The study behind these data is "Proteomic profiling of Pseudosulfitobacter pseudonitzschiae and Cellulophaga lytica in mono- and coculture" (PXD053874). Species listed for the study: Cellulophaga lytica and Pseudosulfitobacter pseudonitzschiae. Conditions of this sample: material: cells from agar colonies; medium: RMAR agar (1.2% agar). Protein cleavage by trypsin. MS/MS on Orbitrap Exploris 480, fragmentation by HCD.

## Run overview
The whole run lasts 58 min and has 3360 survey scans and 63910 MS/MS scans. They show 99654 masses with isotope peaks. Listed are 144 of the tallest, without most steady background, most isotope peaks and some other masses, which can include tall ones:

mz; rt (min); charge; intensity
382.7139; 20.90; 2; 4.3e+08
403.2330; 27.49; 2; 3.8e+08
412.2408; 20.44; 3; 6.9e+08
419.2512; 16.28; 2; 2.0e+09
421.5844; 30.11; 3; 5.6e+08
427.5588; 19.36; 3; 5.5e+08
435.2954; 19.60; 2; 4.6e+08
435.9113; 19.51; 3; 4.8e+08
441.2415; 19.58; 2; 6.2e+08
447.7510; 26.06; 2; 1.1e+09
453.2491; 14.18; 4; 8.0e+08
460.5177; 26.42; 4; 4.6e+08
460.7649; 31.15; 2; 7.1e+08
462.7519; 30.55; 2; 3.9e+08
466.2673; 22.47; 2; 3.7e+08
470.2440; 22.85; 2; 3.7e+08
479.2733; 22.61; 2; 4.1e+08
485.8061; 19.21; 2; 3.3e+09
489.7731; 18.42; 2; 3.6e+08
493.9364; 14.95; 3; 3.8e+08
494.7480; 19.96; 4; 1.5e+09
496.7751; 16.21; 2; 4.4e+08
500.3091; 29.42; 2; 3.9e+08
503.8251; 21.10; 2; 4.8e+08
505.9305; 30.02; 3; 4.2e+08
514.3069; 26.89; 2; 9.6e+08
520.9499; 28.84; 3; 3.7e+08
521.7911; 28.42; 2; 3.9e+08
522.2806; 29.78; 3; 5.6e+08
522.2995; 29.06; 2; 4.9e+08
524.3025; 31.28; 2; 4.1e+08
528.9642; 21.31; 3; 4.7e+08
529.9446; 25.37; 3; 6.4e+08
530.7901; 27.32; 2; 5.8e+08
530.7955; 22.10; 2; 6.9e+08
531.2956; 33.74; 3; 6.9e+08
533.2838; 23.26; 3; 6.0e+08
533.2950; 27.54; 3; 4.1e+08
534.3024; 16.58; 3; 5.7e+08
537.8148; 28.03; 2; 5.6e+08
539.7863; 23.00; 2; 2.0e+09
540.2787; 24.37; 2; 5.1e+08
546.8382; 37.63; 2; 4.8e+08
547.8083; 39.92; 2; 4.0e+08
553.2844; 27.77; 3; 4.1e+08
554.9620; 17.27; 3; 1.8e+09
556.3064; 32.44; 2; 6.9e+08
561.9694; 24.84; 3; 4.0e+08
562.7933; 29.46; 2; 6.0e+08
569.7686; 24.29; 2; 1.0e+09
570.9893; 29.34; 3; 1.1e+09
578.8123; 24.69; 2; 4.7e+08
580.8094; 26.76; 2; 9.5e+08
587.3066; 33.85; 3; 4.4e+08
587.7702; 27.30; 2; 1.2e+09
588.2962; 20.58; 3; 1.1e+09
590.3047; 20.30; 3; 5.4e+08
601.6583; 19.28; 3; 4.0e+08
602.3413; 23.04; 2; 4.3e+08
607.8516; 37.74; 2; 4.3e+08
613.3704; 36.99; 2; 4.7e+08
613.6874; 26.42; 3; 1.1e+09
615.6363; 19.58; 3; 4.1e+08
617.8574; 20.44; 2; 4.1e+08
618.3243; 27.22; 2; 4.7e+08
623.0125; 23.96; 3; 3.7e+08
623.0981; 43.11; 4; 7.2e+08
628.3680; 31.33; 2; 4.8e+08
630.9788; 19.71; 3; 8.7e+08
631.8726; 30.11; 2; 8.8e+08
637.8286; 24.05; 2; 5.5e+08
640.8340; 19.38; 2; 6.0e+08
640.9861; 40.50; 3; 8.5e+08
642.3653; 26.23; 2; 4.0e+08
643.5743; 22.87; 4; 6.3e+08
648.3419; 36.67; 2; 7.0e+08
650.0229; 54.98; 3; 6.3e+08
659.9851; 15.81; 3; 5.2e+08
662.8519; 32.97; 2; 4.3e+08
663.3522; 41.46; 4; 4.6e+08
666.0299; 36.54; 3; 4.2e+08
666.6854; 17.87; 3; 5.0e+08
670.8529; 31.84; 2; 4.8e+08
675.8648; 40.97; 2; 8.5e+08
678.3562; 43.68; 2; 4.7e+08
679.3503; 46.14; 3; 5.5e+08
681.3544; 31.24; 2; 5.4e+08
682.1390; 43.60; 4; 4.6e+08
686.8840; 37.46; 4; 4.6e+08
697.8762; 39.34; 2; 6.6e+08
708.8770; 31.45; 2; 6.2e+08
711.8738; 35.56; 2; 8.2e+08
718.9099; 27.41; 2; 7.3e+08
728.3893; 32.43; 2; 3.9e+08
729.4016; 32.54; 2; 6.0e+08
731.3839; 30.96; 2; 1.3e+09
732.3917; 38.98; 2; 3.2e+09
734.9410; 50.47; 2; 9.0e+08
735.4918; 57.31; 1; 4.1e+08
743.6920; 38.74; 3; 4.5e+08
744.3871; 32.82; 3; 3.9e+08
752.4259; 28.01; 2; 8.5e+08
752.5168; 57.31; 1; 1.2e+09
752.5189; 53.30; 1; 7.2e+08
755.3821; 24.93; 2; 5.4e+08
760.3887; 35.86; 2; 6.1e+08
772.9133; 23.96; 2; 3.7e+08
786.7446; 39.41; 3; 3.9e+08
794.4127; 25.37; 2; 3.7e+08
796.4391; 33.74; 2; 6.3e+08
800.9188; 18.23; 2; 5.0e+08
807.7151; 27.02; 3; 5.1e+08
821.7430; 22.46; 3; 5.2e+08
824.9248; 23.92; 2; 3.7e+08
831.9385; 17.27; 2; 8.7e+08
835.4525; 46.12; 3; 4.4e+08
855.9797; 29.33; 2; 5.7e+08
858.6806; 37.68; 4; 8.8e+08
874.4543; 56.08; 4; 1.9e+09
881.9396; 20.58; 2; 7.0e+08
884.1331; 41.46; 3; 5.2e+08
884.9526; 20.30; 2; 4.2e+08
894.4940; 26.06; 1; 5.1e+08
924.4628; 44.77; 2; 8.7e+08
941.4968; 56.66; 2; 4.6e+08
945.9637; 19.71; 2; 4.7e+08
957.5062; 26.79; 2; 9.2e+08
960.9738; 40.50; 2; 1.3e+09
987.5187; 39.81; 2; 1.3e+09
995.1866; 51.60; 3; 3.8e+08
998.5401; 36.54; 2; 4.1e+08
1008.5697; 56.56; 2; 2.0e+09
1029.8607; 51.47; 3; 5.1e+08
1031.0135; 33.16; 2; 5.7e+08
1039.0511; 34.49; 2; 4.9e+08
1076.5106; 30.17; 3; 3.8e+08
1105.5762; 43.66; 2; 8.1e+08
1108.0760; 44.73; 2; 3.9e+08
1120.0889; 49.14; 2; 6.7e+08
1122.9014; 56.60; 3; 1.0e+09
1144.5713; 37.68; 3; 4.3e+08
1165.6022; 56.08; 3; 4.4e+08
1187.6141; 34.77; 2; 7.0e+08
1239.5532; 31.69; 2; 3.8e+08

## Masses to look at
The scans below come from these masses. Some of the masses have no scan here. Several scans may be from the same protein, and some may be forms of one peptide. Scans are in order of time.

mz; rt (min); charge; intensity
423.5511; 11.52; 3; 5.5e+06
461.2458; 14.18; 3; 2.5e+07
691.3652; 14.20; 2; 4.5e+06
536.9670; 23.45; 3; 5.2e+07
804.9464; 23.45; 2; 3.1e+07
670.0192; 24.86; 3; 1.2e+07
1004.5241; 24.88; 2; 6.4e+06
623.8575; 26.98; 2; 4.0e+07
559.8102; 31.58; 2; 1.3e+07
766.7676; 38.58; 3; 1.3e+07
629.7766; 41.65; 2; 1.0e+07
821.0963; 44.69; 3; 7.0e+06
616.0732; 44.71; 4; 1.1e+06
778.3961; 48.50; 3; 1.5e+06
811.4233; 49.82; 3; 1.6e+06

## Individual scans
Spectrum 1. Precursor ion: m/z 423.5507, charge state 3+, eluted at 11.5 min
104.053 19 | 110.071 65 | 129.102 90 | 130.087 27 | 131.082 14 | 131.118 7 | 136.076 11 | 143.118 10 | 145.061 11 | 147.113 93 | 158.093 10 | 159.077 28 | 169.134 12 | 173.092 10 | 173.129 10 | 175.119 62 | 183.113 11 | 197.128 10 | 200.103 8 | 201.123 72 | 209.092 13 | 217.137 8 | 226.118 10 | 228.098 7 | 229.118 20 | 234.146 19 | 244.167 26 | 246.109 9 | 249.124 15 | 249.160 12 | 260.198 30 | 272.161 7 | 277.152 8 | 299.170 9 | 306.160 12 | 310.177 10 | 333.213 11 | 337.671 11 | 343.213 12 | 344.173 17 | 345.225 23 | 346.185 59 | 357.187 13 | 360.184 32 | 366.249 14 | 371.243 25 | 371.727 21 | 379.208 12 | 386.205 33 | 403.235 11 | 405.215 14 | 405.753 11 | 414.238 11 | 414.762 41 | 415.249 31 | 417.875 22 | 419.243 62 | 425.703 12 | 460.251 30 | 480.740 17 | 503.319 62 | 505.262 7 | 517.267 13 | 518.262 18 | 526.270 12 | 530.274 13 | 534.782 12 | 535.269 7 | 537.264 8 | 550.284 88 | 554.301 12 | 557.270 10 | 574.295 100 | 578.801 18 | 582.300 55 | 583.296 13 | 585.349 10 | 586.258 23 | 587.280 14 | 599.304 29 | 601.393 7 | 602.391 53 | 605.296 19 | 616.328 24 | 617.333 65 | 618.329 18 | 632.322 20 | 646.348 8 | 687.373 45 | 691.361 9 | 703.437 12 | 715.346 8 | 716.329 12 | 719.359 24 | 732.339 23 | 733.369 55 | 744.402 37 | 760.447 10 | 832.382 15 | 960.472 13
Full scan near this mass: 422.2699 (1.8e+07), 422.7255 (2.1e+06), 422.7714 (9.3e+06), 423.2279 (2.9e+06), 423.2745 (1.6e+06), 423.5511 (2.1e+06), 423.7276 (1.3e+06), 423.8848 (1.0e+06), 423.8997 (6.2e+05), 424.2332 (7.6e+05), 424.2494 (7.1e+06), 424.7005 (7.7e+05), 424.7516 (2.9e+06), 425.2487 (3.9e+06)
Labelled peaks: 175.12 is y1, 306.16 is y2, 419.24 is y3, 550.28 is y4, 344.17 is y5++, 534.78 is y8++, 599.30 is y9++, 357.19 is b3, 582.30 is b5, 719.36 is b6, 360.18 is b6++, 425.70 is b7++, 158.09 is y1-NH3, 526.27 is y8-NH3++, 832.38 is b7-H2O, 173.09 is a2, 554.30 is a5, 691.36 is a6, 417.88 is prec-NH3+++, 104.05 is imm. M, 110.07 is imm. H
Interpretation: AERPQHMLMR
Confidence: 0.99
Could also be: -
Source protein: Ribonucleoside-diphosphate reductase (Celly_1670, F0RAT8)

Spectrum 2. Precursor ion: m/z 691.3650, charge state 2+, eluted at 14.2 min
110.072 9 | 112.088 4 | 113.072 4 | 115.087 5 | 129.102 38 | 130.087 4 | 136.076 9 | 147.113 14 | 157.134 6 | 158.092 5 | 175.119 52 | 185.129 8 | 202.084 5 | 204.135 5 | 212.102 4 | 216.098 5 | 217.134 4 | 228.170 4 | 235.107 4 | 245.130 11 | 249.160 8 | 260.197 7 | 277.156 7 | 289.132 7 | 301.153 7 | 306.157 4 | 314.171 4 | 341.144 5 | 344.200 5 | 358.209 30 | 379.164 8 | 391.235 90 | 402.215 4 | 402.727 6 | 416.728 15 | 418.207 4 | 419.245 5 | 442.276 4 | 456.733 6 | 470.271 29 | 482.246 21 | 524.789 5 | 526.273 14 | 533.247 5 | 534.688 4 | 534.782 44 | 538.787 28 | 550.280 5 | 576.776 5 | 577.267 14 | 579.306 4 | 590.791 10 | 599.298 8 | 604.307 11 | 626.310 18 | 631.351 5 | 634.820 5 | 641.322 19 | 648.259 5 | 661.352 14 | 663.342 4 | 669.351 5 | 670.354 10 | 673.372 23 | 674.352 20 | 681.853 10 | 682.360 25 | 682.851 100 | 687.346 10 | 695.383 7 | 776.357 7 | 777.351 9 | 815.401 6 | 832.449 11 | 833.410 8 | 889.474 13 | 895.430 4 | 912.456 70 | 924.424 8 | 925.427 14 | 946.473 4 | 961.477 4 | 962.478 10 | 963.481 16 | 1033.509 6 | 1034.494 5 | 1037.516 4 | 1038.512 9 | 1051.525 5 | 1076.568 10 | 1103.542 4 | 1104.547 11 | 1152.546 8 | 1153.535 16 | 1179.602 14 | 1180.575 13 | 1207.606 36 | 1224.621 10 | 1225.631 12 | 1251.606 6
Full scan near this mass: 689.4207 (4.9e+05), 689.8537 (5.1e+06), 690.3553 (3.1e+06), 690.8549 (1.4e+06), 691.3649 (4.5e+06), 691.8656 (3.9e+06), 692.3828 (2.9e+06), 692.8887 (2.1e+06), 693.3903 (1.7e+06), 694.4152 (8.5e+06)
Relative to scan 1, this peptide measures about 113.09 Da heavier. Recurring here: that scan's y1, y2, y3, y4, y8++ and y9++. Shifted by that mass, divided by the ion's charge: that scan's b3 to 470.27 (b4 here), b5 to 695.38 (b6 here), b6 to 832.45 (b7 here), b6++ to 416.73 (b7++ here), b7++ to 482.25 (b8++ here).
Labelled peaks: 175.12 is y1, 306.16 is y2, 419.25 is y3, 550.28 is y4, 687.35 is y5, 815.40 is y6, 912.46 is y7, 456.73 is y7++, 534.78 is y8++, 599.30 is y9++, 634.82 is y10++, 185.13 is b2, 314.17 is b3, 470.27 is b4, 695.38 is b6, 832.45 is b7, 416.73 is b7++, 963.48 is b8, 482.25 is b8++, 1076.57 is b9, 538.79 is b9++, 1207.61 is b10, 604.31 is b10++, 158.09 is y1-NH3, 289.13 is y2-NH3, 402.22 is y3-NH3, 895.43 is y7-NH3, 1051.53 is y8-NH3, 526.27 is y8-NH3++, 1180.58 is y9-NH3, 590.79 is y9-NH3++, 1251.61 is y10-NH3, 626.31 is y10-NH3++, 157.13 is a2, 442.28 is a4, 682.36 is prec-H2O++, 682.85 is prec-NH3++, 245.13 is internal ML, 110.07 is imm. H, 112.09 is imm. R-NH3
Interpretation: IAERPQHMLMR
Confidence: 0.99
Could also be: -
Source protein: Ribonucleoside-diphosphate reductase (Celly_1670, F0RAT8)

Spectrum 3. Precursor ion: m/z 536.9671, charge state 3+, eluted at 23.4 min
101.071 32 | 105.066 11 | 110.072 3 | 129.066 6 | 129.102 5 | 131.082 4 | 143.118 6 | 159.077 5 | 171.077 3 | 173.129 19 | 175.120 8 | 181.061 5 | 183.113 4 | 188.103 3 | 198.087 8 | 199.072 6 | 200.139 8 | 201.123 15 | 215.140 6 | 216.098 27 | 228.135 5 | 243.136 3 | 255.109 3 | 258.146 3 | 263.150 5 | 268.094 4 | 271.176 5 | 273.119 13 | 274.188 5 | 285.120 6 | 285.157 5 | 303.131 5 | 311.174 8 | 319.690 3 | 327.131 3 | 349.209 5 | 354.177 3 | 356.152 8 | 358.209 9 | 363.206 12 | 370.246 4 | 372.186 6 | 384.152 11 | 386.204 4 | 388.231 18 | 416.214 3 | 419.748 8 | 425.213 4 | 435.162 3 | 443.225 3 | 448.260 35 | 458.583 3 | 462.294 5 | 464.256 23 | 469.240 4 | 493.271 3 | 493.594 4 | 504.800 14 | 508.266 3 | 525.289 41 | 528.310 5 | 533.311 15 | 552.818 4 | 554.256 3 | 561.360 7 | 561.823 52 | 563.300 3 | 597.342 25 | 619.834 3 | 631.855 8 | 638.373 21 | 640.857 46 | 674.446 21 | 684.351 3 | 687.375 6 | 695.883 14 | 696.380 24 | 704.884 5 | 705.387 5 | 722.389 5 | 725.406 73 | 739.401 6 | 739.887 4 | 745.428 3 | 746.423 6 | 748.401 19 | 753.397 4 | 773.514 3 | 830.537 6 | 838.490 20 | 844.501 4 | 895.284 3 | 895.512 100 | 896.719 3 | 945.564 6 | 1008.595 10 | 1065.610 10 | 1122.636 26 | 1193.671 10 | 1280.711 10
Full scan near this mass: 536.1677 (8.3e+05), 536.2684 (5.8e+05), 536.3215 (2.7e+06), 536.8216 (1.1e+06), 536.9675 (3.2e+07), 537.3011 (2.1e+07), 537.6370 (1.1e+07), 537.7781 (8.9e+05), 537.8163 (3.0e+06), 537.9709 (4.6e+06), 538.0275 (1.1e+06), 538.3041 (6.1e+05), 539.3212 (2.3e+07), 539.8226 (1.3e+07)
Labelled peaks: 175.12 is y1, 274.19 is y2, 388.23 is y3, 525.29 is y4, 263.15 is y4++, 638.37 is y5, 319.69 is y5++, 725.41 is y6, 363.21 is y6++, 838.49 is y7, 419.75 is y7++, 895.51 is y8, 448.26 is y8++, 1008.60 is y9, 504.80 is y9++, 1065.61 is y10, 533.31 is y10++, 1122.64 is y11, 561.82 is y11++, 1193.67 is y12, 597.34 is y12++, 1280.71 is y13, 640.86 is y13++, 704.88 is y14++, 748.40 is y15++, 201.12 is b2, 416.21 is b4, 508.27 is y4-NH3, 552.82 is y11-H2O++, 631.86 is y13-H2O++, 695.88 is y14-H2O++, 739.40 is y15-H2O++, 739.89 is y15-NH3++, 183.11 is b2-H2O, 311.17 is b3-H2O, 469.24 is b5-H2O, 753.40 is b9-H2O, 173.13 is a2, 129.07 is internal AG, 131.08 is internal SA-CO, 159.08 is internal SA, 188.10 is internal SQ-CO, 198.09 is internal SQ-H2O, 216.10 is internal SQ, 228.14 is internal GGI, 258.15 is internal GLS, 273.12 is internal SAGG, 285.12 is internal SQS-H2O, 285.16 is internal GGIG, 303.13 is internal SQS, 101.07 is imm. Q, 110.07 is imm. H, 705.39 is y14++ 13C
Interpretation: ISQSAGGIGLSIHNVR
Confidence: 0.99
Could also be: -
Source protein: Ribonucleoside-diphosphate reductase (Celly_1670, F0RAT8)

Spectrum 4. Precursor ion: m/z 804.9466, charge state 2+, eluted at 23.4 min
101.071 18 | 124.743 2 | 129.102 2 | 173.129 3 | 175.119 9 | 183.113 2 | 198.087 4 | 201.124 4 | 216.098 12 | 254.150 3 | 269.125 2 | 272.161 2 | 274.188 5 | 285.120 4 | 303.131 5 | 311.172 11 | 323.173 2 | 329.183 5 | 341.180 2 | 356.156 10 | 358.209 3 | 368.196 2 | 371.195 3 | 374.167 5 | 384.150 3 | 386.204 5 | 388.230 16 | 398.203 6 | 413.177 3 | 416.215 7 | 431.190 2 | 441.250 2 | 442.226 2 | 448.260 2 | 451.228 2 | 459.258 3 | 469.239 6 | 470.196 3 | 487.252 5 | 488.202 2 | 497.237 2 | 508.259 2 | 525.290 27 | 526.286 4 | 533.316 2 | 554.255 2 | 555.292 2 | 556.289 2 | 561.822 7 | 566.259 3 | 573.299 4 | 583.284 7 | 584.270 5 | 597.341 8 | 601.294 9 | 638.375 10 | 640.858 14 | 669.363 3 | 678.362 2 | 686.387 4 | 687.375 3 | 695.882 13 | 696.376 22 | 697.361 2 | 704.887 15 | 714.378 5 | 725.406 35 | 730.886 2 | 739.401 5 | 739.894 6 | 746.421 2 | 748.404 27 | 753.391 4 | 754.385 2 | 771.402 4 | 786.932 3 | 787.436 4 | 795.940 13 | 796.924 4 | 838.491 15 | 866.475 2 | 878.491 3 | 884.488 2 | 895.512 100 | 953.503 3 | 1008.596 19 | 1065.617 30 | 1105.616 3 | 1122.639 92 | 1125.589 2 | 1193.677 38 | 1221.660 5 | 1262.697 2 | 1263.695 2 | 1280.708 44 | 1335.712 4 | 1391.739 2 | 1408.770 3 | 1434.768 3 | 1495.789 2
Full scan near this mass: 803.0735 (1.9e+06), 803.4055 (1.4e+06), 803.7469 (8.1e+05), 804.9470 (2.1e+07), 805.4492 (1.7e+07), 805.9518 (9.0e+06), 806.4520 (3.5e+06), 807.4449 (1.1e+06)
The same neutral mass as scan 3, in a different charge state and at about the same time. The peaks in common include that scan's y11, y11++, y12, y12++, y13, y13++, y14++ and y15++.
Labelled peaks: 175.12 is y1, 274.19 is y2, 388.23 is y3, 525.29 is y4, 638.38 is y5, 725.41 is y6, 838.49 is y7, 895.51 is y8, 448.26 is y8++, 1008.60 is y9, 1065.62 is y10, 533.32 is y10++, 1122.64 is y11, 561.82 is y11++, 1193.68 is y12, 597.34 is y12++, 1280.71 is y13, 640.86 is y13++, 1408.77 is y14, 704.89 is y14++, 1495.79 is y15, 748.40 is y15++, 201.12 is b2, 329.18 is b3, 416.22 is b4, 487.25 is b5, 601.29 is b7, 714.38 is b8, 771.40 is b9, 884.49 is b10, 1221.66 is b13, 1335.71 is b14, 1434.77 is b15, 508.26 is y4-NH3, 878.49 is y8-NH3, 1105.62 is y11-NH3, 1262.70 is y13-H2O, 1391.74 is y14-NH3, 695.88 is y14-H2O++, 739.40 is y15-H2O++, 739.89 is y15-NH3++, 183.11 is b2-H2O, 311.17 is b3-H2O, 398.20 is b4-H2O, 469.24 is b5-H2O, 583.28 is b7-H2O, 584.27 is b7-NH3, 753.39 is b9-H2O, 866.48 is b10-H2O, 953.50 is b11-H2O, 173.13 is a2, 459.26 is a5, 573.30 is a7, 686.39 is a8, 795.94 is prec-H2O++, 198.09 is internal SQ-H2O, 216.10 is internal SQ, 285.12 is internal SQS-H2O, 303.13 is internal SQS, 374.17 is internal SQSA, 101.07 is imm. Q, 1263.70 is y13-H2O 13C
Interpretation: ISQSAGGIGLSIHNVR
Confidence: 0.99
Could also be: -
Source protein: Ribonucleoside-diphosphate reductase (Celly_1670, F0RAT8)

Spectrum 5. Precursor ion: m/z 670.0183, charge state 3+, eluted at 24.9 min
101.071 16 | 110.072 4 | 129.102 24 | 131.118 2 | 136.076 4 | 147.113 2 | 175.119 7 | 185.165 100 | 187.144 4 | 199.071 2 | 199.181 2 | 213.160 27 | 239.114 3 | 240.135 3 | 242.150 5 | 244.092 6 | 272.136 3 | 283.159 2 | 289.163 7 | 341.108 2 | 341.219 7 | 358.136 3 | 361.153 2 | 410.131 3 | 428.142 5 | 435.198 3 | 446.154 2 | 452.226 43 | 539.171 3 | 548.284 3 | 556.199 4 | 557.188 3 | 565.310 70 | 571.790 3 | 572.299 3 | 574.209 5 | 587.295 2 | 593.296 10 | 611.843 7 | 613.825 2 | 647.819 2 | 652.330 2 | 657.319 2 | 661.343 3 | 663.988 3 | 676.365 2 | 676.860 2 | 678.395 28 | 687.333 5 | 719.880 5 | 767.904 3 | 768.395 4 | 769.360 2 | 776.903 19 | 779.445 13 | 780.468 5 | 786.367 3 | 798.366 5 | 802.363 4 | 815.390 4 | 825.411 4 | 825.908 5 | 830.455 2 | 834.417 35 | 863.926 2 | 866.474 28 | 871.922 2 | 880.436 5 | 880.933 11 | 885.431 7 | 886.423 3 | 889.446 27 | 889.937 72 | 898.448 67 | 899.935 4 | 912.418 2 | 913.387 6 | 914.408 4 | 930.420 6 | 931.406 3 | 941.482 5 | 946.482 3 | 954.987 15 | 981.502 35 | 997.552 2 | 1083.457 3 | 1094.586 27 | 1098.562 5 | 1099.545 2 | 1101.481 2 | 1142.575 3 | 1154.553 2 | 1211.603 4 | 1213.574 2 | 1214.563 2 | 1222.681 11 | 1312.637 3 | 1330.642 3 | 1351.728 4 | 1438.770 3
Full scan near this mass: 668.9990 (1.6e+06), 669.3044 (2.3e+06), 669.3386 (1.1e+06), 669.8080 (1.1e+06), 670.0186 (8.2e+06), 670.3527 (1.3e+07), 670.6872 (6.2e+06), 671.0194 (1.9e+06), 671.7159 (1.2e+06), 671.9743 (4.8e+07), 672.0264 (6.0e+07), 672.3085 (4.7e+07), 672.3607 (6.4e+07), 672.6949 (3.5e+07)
Labelled peaks: 175.12 is y1, 289.16 is y2, 452.23 is y3, 565.31 is y4, 283.16 is y4++, 678.40 is y5, 779.45 is y6, 866.47 is y7, 981.50 is y8, 1094.59 is y9, 1222.68 is y10, 611.84 is y10++, 1351.73 is y11, 676.37 is y11++, 719.88 is y12++, 776.90 is y13++, 834.42 is y14++, 898.45 is y15++, 954.99 is y16++, 213.16 is b2, 341.22 is b3, 657.32 is b6, 786.37 is b7, 1142.58 is b10, 571.79 is b10++, 1330.64 is b12, 272.14 is y2-NH3, 435.20 is y3-NH3, 548.28 is y4-NH3, 767.90 is y13-H2O++, 768.40 is y13-NH3++, 825.41 is y14-H2O++, 825.91 is y14-NH3++, 889.45 is y15-H2O++, 889.94 is y15-NH3++, 946.48 is y16-NH3++, 1211.60 is b11-H2O, 1312.64 is b12-H2O, 185.17 is a2, 242.15 is internal IQ, 244.09 is internal QD, 358.14 is internal QDN, 446.15 is internal DNSE, 101.07 is imm. Q, 136.08 is imm. Y
Interpretation: VIQDNSEKLDSTIIYNR
Confidence: 0.99
Could also be: -
Source protein: Ribonucleoside-diphosphate reductase (Celly_1670, F0RAT8)

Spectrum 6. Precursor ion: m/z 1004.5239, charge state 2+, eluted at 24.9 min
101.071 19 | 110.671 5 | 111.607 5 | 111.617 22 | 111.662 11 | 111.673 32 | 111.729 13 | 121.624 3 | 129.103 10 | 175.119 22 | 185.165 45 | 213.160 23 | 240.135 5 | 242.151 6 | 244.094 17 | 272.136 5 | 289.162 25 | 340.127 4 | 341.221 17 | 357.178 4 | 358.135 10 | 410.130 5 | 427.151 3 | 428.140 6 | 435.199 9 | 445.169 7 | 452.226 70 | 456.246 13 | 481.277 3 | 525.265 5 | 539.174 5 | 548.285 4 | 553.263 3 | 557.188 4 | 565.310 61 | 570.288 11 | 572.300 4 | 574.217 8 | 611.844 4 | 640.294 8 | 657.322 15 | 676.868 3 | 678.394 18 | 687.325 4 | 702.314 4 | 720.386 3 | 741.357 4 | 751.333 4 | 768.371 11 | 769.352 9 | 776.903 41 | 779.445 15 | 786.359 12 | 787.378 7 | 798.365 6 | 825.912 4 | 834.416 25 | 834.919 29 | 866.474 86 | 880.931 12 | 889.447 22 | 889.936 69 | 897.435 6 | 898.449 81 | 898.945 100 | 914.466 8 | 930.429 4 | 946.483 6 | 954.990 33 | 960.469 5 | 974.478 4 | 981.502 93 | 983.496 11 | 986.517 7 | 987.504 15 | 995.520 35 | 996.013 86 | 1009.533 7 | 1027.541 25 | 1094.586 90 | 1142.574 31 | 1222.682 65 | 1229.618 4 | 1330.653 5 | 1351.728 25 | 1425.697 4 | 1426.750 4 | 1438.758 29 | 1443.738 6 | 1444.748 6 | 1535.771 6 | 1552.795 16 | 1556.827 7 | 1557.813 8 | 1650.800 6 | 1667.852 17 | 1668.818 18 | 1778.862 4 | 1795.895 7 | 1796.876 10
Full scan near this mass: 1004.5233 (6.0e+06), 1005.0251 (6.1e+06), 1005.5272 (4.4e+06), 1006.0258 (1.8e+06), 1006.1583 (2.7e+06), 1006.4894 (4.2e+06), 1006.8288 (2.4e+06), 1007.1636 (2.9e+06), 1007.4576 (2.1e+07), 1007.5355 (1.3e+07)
Same neutral mass as scan 5, in a different charge state and at about the same time. Recurring here: scan 5's y9, y10, y10++, y11, y13++, y14++, y15++ and y16++.
Labelled peaks: 175.12 is y1, 289.16 is y2, 452.23 is y3, 565.31 is y4, 678.39 is y5, 779.45 is y6, 866.47 is y7, 981.50 is y8, 1094.59 is y9, 1222.68 is y10, 611.84 is y10++, 1351.73 is y11, 1438.76 is y12, 1552.80 is y13, 776.90 is y13++, 834.42 is y14++, 1795.90 is y15, 898.45 is y15++, 954.99 is y16++, 213.16 is b2, 341.22 is b3, 456.25 is b4, 570.29 is b5, 657.32 is b6, 786.36 is b7, 914.47 is b8, 1027.54 is b9, 1142.57 is b10, 1229.62 is b11, 1330.65 is b12, 1443.74 is b13, 1556.83 is b14, 272.14 is y2-NH3, 435.20 is y3-NH3, 548.29 is y4-NH3, 1535.77 is y13-NH3, 1650.80 is y14-NH3, 825.91 is y14-NH3++, 1778.86 is y15-NH3, 889.45 is y15-H2O++, 889.94 is y15-NH3++, 946.48 is y16-NH3++, 553.26 is b5-NH3, 640.29 is b6-NH3, 897.44 is b8-NH3, 1009.53 is b9-H2O, 185.17 is a2, 995.52 is prec-H2O++, 996.01 is prec-NH3++, 242.15 is internal IQ, 244.09 is internal QD, 357.18 is internal IQD, 358.14 is internal QDN, 445.17 is internal QDNS, 101.07 is imm. Q, 834.92 is y14++ 13C, 898.95 is y15++ 13C, 1444.75 is b13 13C
Interpretation: VIQDNSEKLDSTIIYNR
Confidence: 0.99
Could also be: -
Source protein: Ribonucleoside-diphosphate reductase (Celly_1670, F0RAT8)

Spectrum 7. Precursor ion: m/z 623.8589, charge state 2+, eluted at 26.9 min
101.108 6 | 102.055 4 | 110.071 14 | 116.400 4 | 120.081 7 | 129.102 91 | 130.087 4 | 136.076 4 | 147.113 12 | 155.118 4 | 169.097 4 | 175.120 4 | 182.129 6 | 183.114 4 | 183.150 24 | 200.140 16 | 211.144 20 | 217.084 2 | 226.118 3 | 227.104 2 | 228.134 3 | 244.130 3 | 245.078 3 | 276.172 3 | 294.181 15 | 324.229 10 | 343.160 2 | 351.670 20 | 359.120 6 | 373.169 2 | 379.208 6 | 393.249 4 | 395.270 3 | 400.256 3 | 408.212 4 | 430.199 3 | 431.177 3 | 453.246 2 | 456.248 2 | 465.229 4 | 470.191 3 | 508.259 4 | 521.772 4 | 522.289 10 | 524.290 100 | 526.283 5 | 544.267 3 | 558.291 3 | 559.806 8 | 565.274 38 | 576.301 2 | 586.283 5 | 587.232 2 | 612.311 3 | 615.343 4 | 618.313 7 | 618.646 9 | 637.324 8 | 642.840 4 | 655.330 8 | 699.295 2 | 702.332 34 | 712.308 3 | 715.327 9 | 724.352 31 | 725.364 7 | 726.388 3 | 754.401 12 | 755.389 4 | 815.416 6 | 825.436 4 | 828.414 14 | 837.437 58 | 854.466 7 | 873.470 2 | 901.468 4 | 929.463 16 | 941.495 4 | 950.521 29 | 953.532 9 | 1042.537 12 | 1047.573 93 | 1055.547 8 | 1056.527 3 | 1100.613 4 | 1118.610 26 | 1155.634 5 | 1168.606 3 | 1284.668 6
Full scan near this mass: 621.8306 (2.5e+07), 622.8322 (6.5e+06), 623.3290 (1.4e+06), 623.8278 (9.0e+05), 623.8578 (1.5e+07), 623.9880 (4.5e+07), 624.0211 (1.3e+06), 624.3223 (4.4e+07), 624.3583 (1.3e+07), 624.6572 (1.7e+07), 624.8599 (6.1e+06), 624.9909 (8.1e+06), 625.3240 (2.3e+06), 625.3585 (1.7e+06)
Labelled peaks: 147.11 is y1, 294.18 is y2, 393.25 is y3, 522.29 is y4, 637.32 is y5, 724.35 is y6, 837.44 is y7, 950.52 is y8, 1047.57 is y9, 524.29 is y9++, 1118.61 is y10, 559.81 is y10++, 200.14 is b2, 854.47 is b8, 953.53 is b9, 129.10 is y1-H2O, 130.09 is y1-NH3, 276.17 is y2-H2O, 182.13 is b2-H2O, 183.11 is b2-NH3, 101.11 is a1, 615.34 is prec-NH3++, 169.10 is internal AP, 183.15 is internal PL-CO, 211.14 is internal PL, 217.08 is internal DE-CO, 245.08 is internal DE, 324.23 is internal PLL, 431.18 is internal SDEV, 655.33 is internal PLLSDE, 102.06 is imm. E, 120.08 is imm. F
Interpretation: KAPLLSDEVFK
Confidence: 0.99
Could also be: -
Source protein: Ribonucleoside-diphosphate reductase (Celly_1670, F0RAT8)
Probably mixed in: KDENVEILNIHGEGFR/3 at m/z 623.99, with 175.12 is y1, 244.13 is b2, 379.21 is y3, 565.27 is y5, 586.28 is b5, 702.33 is y6, 715.33 is b6, 815.42 is y7, 828.41 is b7, 929.46 is y8, 941.50 is b8, 1042.54 is y9, 1155.63 is y10, 1284.67 is y11

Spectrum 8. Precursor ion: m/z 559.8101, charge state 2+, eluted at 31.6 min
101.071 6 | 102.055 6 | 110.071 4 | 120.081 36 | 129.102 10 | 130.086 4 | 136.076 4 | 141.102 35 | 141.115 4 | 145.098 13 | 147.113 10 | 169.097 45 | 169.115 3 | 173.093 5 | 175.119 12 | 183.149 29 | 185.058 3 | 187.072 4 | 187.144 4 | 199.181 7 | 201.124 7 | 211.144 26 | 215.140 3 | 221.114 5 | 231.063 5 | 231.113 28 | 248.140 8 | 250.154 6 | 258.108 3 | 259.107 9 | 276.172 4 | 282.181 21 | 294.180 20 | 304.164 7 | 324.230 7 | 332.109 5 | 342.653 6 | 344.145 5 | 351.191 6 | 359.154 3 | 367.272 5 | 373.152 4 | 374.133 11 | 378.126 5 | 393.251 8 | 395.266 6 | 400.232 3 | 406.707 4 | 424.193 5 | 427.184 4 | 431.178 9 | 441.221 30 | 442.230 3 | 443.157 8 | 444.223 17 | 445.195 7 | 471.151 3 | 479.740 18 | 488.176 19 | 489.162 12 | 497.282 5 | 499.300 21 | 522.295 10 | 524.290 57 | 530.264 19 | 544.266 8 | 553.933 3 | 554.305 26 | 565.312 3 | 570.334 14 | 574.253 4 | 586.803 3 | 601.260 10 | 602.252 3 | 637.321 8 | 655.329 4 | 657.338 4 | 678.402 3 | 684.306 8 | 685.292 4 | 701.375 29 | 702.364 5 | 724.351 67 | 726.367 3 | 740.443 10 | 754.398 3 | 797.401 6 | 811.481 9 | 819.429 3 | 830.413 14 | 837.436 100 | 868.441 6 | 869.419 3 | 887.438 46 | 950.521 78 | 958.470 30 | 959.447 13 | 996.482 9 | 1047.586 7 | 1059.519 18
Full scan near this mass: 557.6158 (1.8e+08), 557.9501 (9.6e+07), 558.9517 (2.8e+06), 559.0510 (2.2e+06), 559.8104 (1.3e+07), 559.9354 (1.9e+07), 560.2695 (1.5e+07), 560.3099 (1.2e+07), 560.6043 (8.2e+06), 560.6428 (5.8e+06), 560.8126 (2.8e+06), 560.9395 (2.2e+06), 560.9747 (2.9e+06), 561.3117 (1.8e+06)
Against scan 7, this peptide measures about 128.10 Da lighter. Shared peaks include that scan's y2, y3, y4, y5, y6, y7, y8 and y9++. Moved by the same mass: scan 7's b8 to 726.37 (b7 here).
Labelled peaks: 147.11 is y1, 294.18 is y2, 393.25 is y3, 522.30 is y4, 637.32 is y5, 724.35 is y6, 837.44 is y7, 950.52 is y8, 524.29 is y9++, 169.10 is b2, 282.18 is b3, 395.27 is b4, 726.37 is b7, 129.10 is y1-H2O, 130.09 is y1-NH3, 276.17 is y2-H2O, 819.43 is y7-H2O, 141.10 is a2, 367.27 is a4, 183.15 is internal PL-CO, 201.12 is internal LS, 211.14 is internal PL, 324.23 is internal PLL, 332.11 is internal SDE, 344.15 is internal DEV, 431.18 is internal SDEV, 445.20 is internal LSDE, 655.33 is internal PLLSDE, 102.06 is imm. E, 120.08 is imm. F
Interpretation: APLLSDEVFK
Confidence: 0.99
Could also be: -
Source protein: Ribonucleoside-diphosphate reductase (Celly_1670, F0RAT8)
Probably mixed in: QFDDITAGEFLHER/3 at m/z 559.94, with 175.12 is y1, 304.16 is y2, 441.22 is y3, 554.31 is y4, 701.38 is y5, 830.41 is y6, 887.44 is y7, 958.47 is y8, 1059.52 is y9

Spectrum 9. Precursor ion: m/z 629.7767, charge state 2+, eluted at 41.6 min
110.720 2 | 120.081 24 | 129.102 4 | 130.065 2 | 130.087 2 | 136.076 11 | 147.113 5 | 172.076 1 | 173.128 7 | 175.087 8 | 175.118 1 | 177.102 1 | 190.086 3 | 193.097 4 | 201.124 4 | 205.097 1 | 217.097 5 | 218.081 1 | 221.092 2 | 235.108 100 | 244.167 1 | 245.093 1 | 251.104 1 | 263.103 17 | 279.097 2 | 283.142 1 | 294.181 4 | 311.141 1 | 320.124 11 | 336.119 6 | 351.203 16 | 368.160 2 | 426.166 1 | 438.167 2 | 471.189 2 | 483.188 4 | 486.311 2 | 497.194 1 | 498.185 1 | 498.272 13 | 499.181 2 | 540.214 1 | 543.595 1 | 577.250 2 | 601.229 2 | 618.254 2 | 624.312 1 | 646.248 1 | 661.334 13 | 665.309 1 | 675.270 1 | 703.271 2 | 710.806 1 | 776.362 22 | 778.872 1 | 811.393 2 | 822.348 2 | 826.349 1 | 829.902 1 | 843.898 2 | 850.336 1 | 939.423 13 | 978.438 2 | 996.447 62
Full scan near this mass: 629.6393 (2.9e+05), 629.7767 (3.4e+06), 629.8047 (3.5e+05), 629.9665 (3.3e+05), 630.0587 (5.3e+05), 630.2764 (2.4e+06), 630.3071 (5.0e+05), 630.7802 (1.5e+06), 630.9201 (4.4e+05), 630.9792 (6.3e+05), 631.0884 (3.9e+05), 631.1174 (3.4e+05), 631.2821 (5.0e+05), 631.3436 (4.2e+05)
Labelled peaks: 147.11 is y1, 294.18 is y2, 351.20 is y3, 498.27 is y4, 661.33 is y5, 776.36 is y6, 939.42 is y7, 996.45 is y8, 263.10 is b2, 320.12 is b3, 483.19 is b4, 129.10 is y1-H2O, 130.09 is y1-NH3, 978.44 is y8-H2O, 245.09 is b2-H2O, 235.11 is a2, 177.10 is internal FG-CO, 193.10 is internal GY-CO, 205.10 is internal FG, 221.09 is internal GY, 251.10 is internal YD-CO, 279.10 is internal YD, 283.14 is internal YF-CO, 311.14 is internal YF, 336.12 is internal GYD, 368.16 is internal FGY, 426.17 is internal DYF, 499.18 is internal GYDY, 120.08 is imm. F, 136.08 is imm. Y
Interpretation: DFGYDYFGFK
Confidence: 0.99
Could also be: -
Source protein: Ribonucleoside-diphosphate reductase (Celly_1670, F0RAT8)

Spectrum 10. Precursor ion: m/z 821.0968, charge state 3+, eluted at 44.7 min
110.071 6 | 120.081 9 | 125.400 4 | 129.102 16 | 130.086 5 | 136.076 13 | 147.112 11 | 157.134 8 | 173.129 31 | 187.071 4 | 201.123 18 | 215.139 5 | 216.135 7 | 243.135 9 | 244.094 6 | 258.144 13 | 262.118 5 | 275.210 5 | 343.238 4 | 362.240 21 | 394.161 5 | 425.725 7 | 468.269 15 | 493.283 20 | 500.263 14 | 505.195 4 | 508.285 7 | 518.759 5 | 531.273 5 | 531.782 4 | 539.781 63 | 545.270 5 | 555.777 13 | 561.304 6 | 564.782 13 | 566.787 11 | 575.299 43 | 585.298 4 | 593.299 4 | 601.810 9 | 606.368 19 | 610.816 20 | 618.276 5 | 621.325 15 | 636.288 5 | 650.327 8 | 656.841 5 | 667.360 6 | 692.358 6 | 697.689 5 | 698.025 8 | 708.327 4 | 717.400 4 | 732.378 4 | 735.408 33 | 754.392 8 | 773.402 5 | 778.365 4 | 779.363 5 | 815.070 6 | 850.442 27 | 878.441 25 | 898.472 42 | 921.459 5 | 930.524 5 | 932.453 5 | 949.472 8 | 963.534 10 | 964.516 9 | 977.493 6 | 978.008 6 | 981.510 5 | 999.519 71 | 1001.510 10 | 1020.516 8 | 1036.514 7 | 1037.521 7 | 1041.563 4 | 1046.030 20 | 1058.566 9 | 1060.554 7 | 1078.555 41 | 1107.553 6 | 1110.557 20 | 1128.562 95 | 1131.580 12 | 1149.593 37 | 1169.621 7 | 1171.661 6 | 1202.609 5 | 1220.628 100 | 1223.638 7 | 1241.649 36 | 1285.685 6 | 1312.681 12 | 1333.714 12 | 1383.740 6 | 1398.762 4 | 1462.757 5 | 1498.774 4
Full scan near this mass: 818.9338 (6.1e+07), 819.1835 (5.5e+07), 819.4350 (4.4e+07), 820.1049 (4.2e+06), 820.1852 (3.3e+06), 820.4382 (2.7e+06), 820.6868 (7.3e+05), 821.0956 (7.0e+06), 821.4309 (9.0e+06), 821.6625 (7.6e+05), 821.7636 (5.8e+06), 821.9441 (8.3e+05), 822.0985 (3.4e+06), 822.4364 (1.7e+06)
Labelled peaks: 147.11 is y1, 275.21 is y2, 362.24 is y3, 493.28 is y4, 606.37 is y5, 898.47 is y7, 999.52 is y8, 500.26 is y8++, 1128.56 is y9, 564.78 is y9++, 1241.65 is y10, 621.33 is y10++, 1312.68 is y11, 656.84 is y11++, 692.36 is y12++, 977.49 is y17++, 1046.03 is y18++, 754.39 is y20+++, 201.12 is b2, 258.14 is b3, 508.29 is b5, 735.41 is b7, 850.44 is b8, 425.73 is b8++, 963.53 is b9, 1078.56 is b10, 539.78 is b10++, 1149.59 is b11, 575.30 is b11++, 1220.63 is b12, 610.82 is b12++, 1333.71 is b13, 667.36 is b13++, 1462.76 is b14, 129.10 is y1-H2O, 130.09 is y1-NH3, 981.51 is y8-H2O, 1110.56 is y9-H2O, 555.78 is y9-H2O++, 1223.64 is y10-H2O, 1037.52 is y18-NH3++, 717.40 is b7-H2O, 1060.55 is b10-H2O, 531.27 is b10-NH3++, 1131.58 is b11-H2O, 566.79 is b11-NH3++, 1202.61 is b12-H2O, 601.81 is b12-H2O++, 773.40 is b15-H2O++, 173.13 is a2, 187.07 is internal DA, 215.14 is internal IE-CO, 216.14 is internal SK, 243.14 is internal IE, 394.16 is internal ETY, 110.07 is imm. H, 136.08 is imm. Y
Interpretation: SIGIHLNDLDAAIETYELMSKK
Confidence: 0.99
Could also be: -
Source protein: Ribonucleoside-diphosphate reductase (Celly_1670, F0RAT8)

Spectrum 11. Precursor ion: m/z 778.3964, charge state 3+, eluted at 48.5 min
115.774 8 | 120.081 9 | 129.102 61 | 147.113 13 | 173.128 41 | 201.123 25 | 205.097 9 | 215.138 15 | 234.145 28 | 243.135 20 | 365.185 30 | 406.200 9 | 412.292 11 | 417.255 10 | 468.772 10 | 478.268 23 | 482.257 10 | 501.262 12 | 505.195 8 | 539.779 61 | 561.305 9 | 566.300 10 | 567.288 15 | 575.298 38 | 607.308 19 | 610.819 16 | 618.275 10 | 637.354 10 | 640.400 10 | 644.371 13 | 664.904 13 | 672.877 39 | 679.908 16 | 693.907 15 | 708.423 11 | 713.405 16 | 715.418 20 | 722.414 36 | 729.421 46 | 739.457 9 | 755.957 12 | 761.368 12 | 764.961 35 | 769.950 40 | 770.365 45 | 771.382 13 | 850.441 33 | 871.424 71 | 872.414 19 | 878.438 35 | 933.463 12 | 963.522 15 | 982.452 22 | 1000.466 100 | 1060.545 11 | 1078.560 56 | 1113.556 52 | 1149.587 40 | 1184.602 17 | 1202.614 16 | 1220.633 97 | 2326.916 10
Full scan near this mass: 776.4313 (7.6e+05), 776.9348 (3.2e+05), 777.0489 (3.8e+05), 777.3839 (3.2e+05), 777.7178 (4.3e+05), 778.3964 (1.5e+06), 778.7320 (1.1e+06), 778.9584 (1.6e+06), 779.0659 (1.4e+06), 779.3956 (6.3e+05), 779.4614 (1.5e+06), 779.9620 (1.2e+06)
Against scan 10, this peptide measures about 128.10 Da lighter. The peaks in common include that scan's b9, b10, b10++, b11, b11++, b12, b12++ and y1. Shifted by that mass: scan 10's y3 to 234.15 (y2 here), y4 to 365.19 (y3 here), y5 to 478.27 (y4 here), y7 to 770.37 (y6 here), y8 to 871.42 (y7 here).
Labelled peaks: 147.11 is y1, 234.15 is y2, 365.19 is y3, 478.27 is y4, 607.31 is y5, 770.37 is y6, 871.42 is y7, 1000.47 is y8, 1113.56 is y9, 1184.60 is y10, 201.12 is b2, 850.44 is b8, 963.52 is b9, 1078.56 is b10, 539.78 is b10++, 1149.59 is b11, 575.30 is b11++, 1220.63 is b12, 610.82 is b12++, 129.10 is y1-H2O, 982.45 is y8-H2O, 1060.55 is b10-H2O, 566.30 is b11-H2O++, 1202.61 is b12-H2O, 173.13 is a2, 215.14 is internal IE-CO, 243.14 is internal IE, 406.20 is internal YEL
Interpretation: SIGIHLNDLDAAIETYELMSK
Confidence: 0.99
Could also be: -
Source protein: Ribonucleoside-diphosphate reductase (Celly_1670, F0RAT8)

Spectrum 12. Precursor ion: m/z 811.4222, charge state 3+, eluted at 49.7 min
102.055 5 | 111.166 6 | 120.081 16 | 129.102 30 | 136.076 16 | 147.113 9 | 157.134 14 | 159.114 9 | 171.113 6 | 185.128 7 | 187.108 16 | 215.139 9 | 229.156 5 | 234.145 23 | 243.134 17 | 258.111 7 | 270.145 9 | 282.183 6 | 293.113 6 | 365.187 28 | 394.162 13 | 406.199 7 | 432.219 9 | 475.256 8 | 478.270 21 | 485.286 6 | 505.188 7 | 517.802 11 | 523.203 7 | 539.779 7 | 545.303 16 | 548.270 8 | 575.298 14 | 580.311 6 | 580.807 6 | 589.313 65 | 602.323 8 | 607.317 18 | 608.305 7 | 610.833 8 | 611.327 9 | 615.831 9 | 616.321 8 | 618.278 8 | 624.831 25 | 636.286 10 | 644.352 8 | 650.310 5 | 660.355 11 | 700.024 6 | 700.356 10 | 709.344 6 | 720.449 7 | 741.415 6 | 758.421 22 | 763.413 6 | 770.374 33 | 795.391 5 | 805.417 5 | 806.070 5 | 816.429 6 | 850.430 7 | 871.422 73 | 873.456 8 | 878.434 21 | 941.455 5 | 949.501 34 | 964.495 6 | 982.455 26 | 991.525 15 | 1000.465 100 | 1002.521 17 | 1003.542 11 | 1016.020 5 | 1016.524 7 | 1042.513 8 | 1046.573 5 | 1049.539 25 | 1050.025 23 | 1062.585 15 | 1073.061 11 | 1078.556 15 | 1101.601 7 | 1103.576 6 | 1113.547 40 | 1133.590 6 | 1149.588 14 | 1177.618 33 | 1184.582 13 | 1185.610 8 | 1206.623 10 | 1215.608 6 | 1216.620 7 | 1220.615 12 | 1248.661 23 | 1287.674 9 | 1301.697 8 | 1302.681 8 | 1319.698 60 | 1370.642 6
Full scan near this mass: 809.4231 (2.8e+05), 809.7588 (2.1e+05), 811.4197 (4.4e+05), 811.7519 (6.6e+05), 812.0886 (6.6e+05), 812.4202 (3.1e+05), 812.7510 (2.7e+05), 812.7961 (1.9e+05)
Relative to scan 11, this peptide measures about 99.08 Da heavier. Recurring here: scan 11's y3, y4, y5, y6, y7, y8, y9 and y10. Moved by the same mass, divided by the ion's charge: scan 11's b8 to 949.50 (b9 here), b9 to 1062.59 (b10 here), b10 to 1177.62 (b11 here), b10++ to 589.31 (b11++ here), b11 to 1248.66 (b12 here).
Labelled peaks: 147.11 is y1, 234.15 is y2, 365.19 is y3, 478.27 is y4, 607.32 is y5, 770.37 is y6, 871.42 is y7, 1000.47 is y8, 1113.55 is y9, 1184.58 is y10, 1370.64 is y12, 187.11 is b2, 720.45 is b7, 949.50 is b9, 475.26 is b9++, 1062.59 is b10, 1177.62 is b11, 589.31 is b11++, 1248.66 is b12, 624.83 is b12++, 1319.70 is b13, 660.36 is b13++, 129.10 is y1-H2O, 982.46 is y8-H2O, 548.27 is y9-H2O++, 282.18 is b3-H2O, 580.31 is b11-H2O++, 580.81 is b11-NH3++, 615.83 is b12-H2O++, 616.32 is b12-NH3++, 1301.70 is b13-H2O, 1302.68 is b13-NH3, 159.11 is a2, 805.42 is prec-H2O+++, 1216.62 is prec++, 157.13 is internal AI-CO, 171.11 is internal IG, 185.13 is internal AI, 215.14 is internal IE-CO, 243.13 is internal IE, 258.11 is internal DAA, 293.11 is internal YE, 394.16 is internal ETY, 406.20 is internal YEL, 523.20 is internal ETYE, 102.06 is imm. E, 136.08 is imm. Y
Interpretation: VSIGIHLNDLDAAIETYELMSK
Confidence: 0.99
Could also be: -
Source protein: Ribonucleoside-diphosphate reductase (Celly_1670, F0RAT8)

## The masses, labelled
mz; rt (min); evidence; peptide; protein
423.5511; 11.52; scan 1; AERPQHMLMR; Ribonucleoside-diphosphate reductase (F0RAT8)
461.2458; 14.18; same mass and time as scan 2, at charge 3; IAERPQHMLMR; Ribonucleoside-diphosphate reductase (F0RAT8)
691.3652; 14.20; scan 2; IAERPQHMLMR; Ribonucleoside-diphosphate reductase (F0RAT8)
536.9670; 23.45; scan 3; ISQSAGGIGLSIHNVR; Ribonucleoside-diphosphate reductase (F0RAT8)
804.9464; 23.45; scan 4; ISQSAGGIGLSIHNVR; Ribonucleoside-diphosphate reductase (F0RAT8)
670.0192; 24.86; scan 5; VIQDNSEKLDSTIIYNR; Ribonucleoside-diphosphate reductase (F0RAT8)
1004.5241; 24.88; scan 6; VIQDNSEKLDSTIIYNR; Ribonucleoside-diphosphate reductase (F0RAT8)
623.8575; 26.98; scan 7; KAPLLSDEVFK; Ribonucleoside-diphosphate reductase (F0RAT8)
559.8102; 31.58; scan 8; APLLSDEVFK; Ribonucleoside-diphosphate reductase (F0RAT8)
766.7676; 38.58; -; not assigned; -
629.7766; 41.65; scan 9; DFGYDYFGFK; Ribonucleoside-diphosphate reductase (F0RAT8)
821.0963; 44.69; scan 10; SIGIHLNDLDAAIETYELMSKK; Ribonucleoside-diphosphate reductase (F0RAT8)
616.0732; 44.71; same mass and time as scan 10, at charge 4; SIGIHLNDLDAAIETYELMSKK; Ribonucleoside-diphosphate reductase (F0RAT8)
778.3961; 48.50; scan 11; SIGIHLNDLDAAIETYELMSK; Ribonucleoside-diphosphate reductase (F0RAT8)
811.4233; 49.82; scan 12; VSIGIHLNDLDAAIETYELMSK; Ribonucleoside-diphosphate reductase (F0RAT8)

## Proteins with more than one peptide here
- Scans 1, 2, 3, 4, 5, 6, 7, 8, 9, 10, 11 and 12: 10 peptides of Ribonucleoside-diphosphate reductase (Celly_1670, F0RAT8). These scans cover residues 111-148, 162-195 and 240-255 of its 825 residues.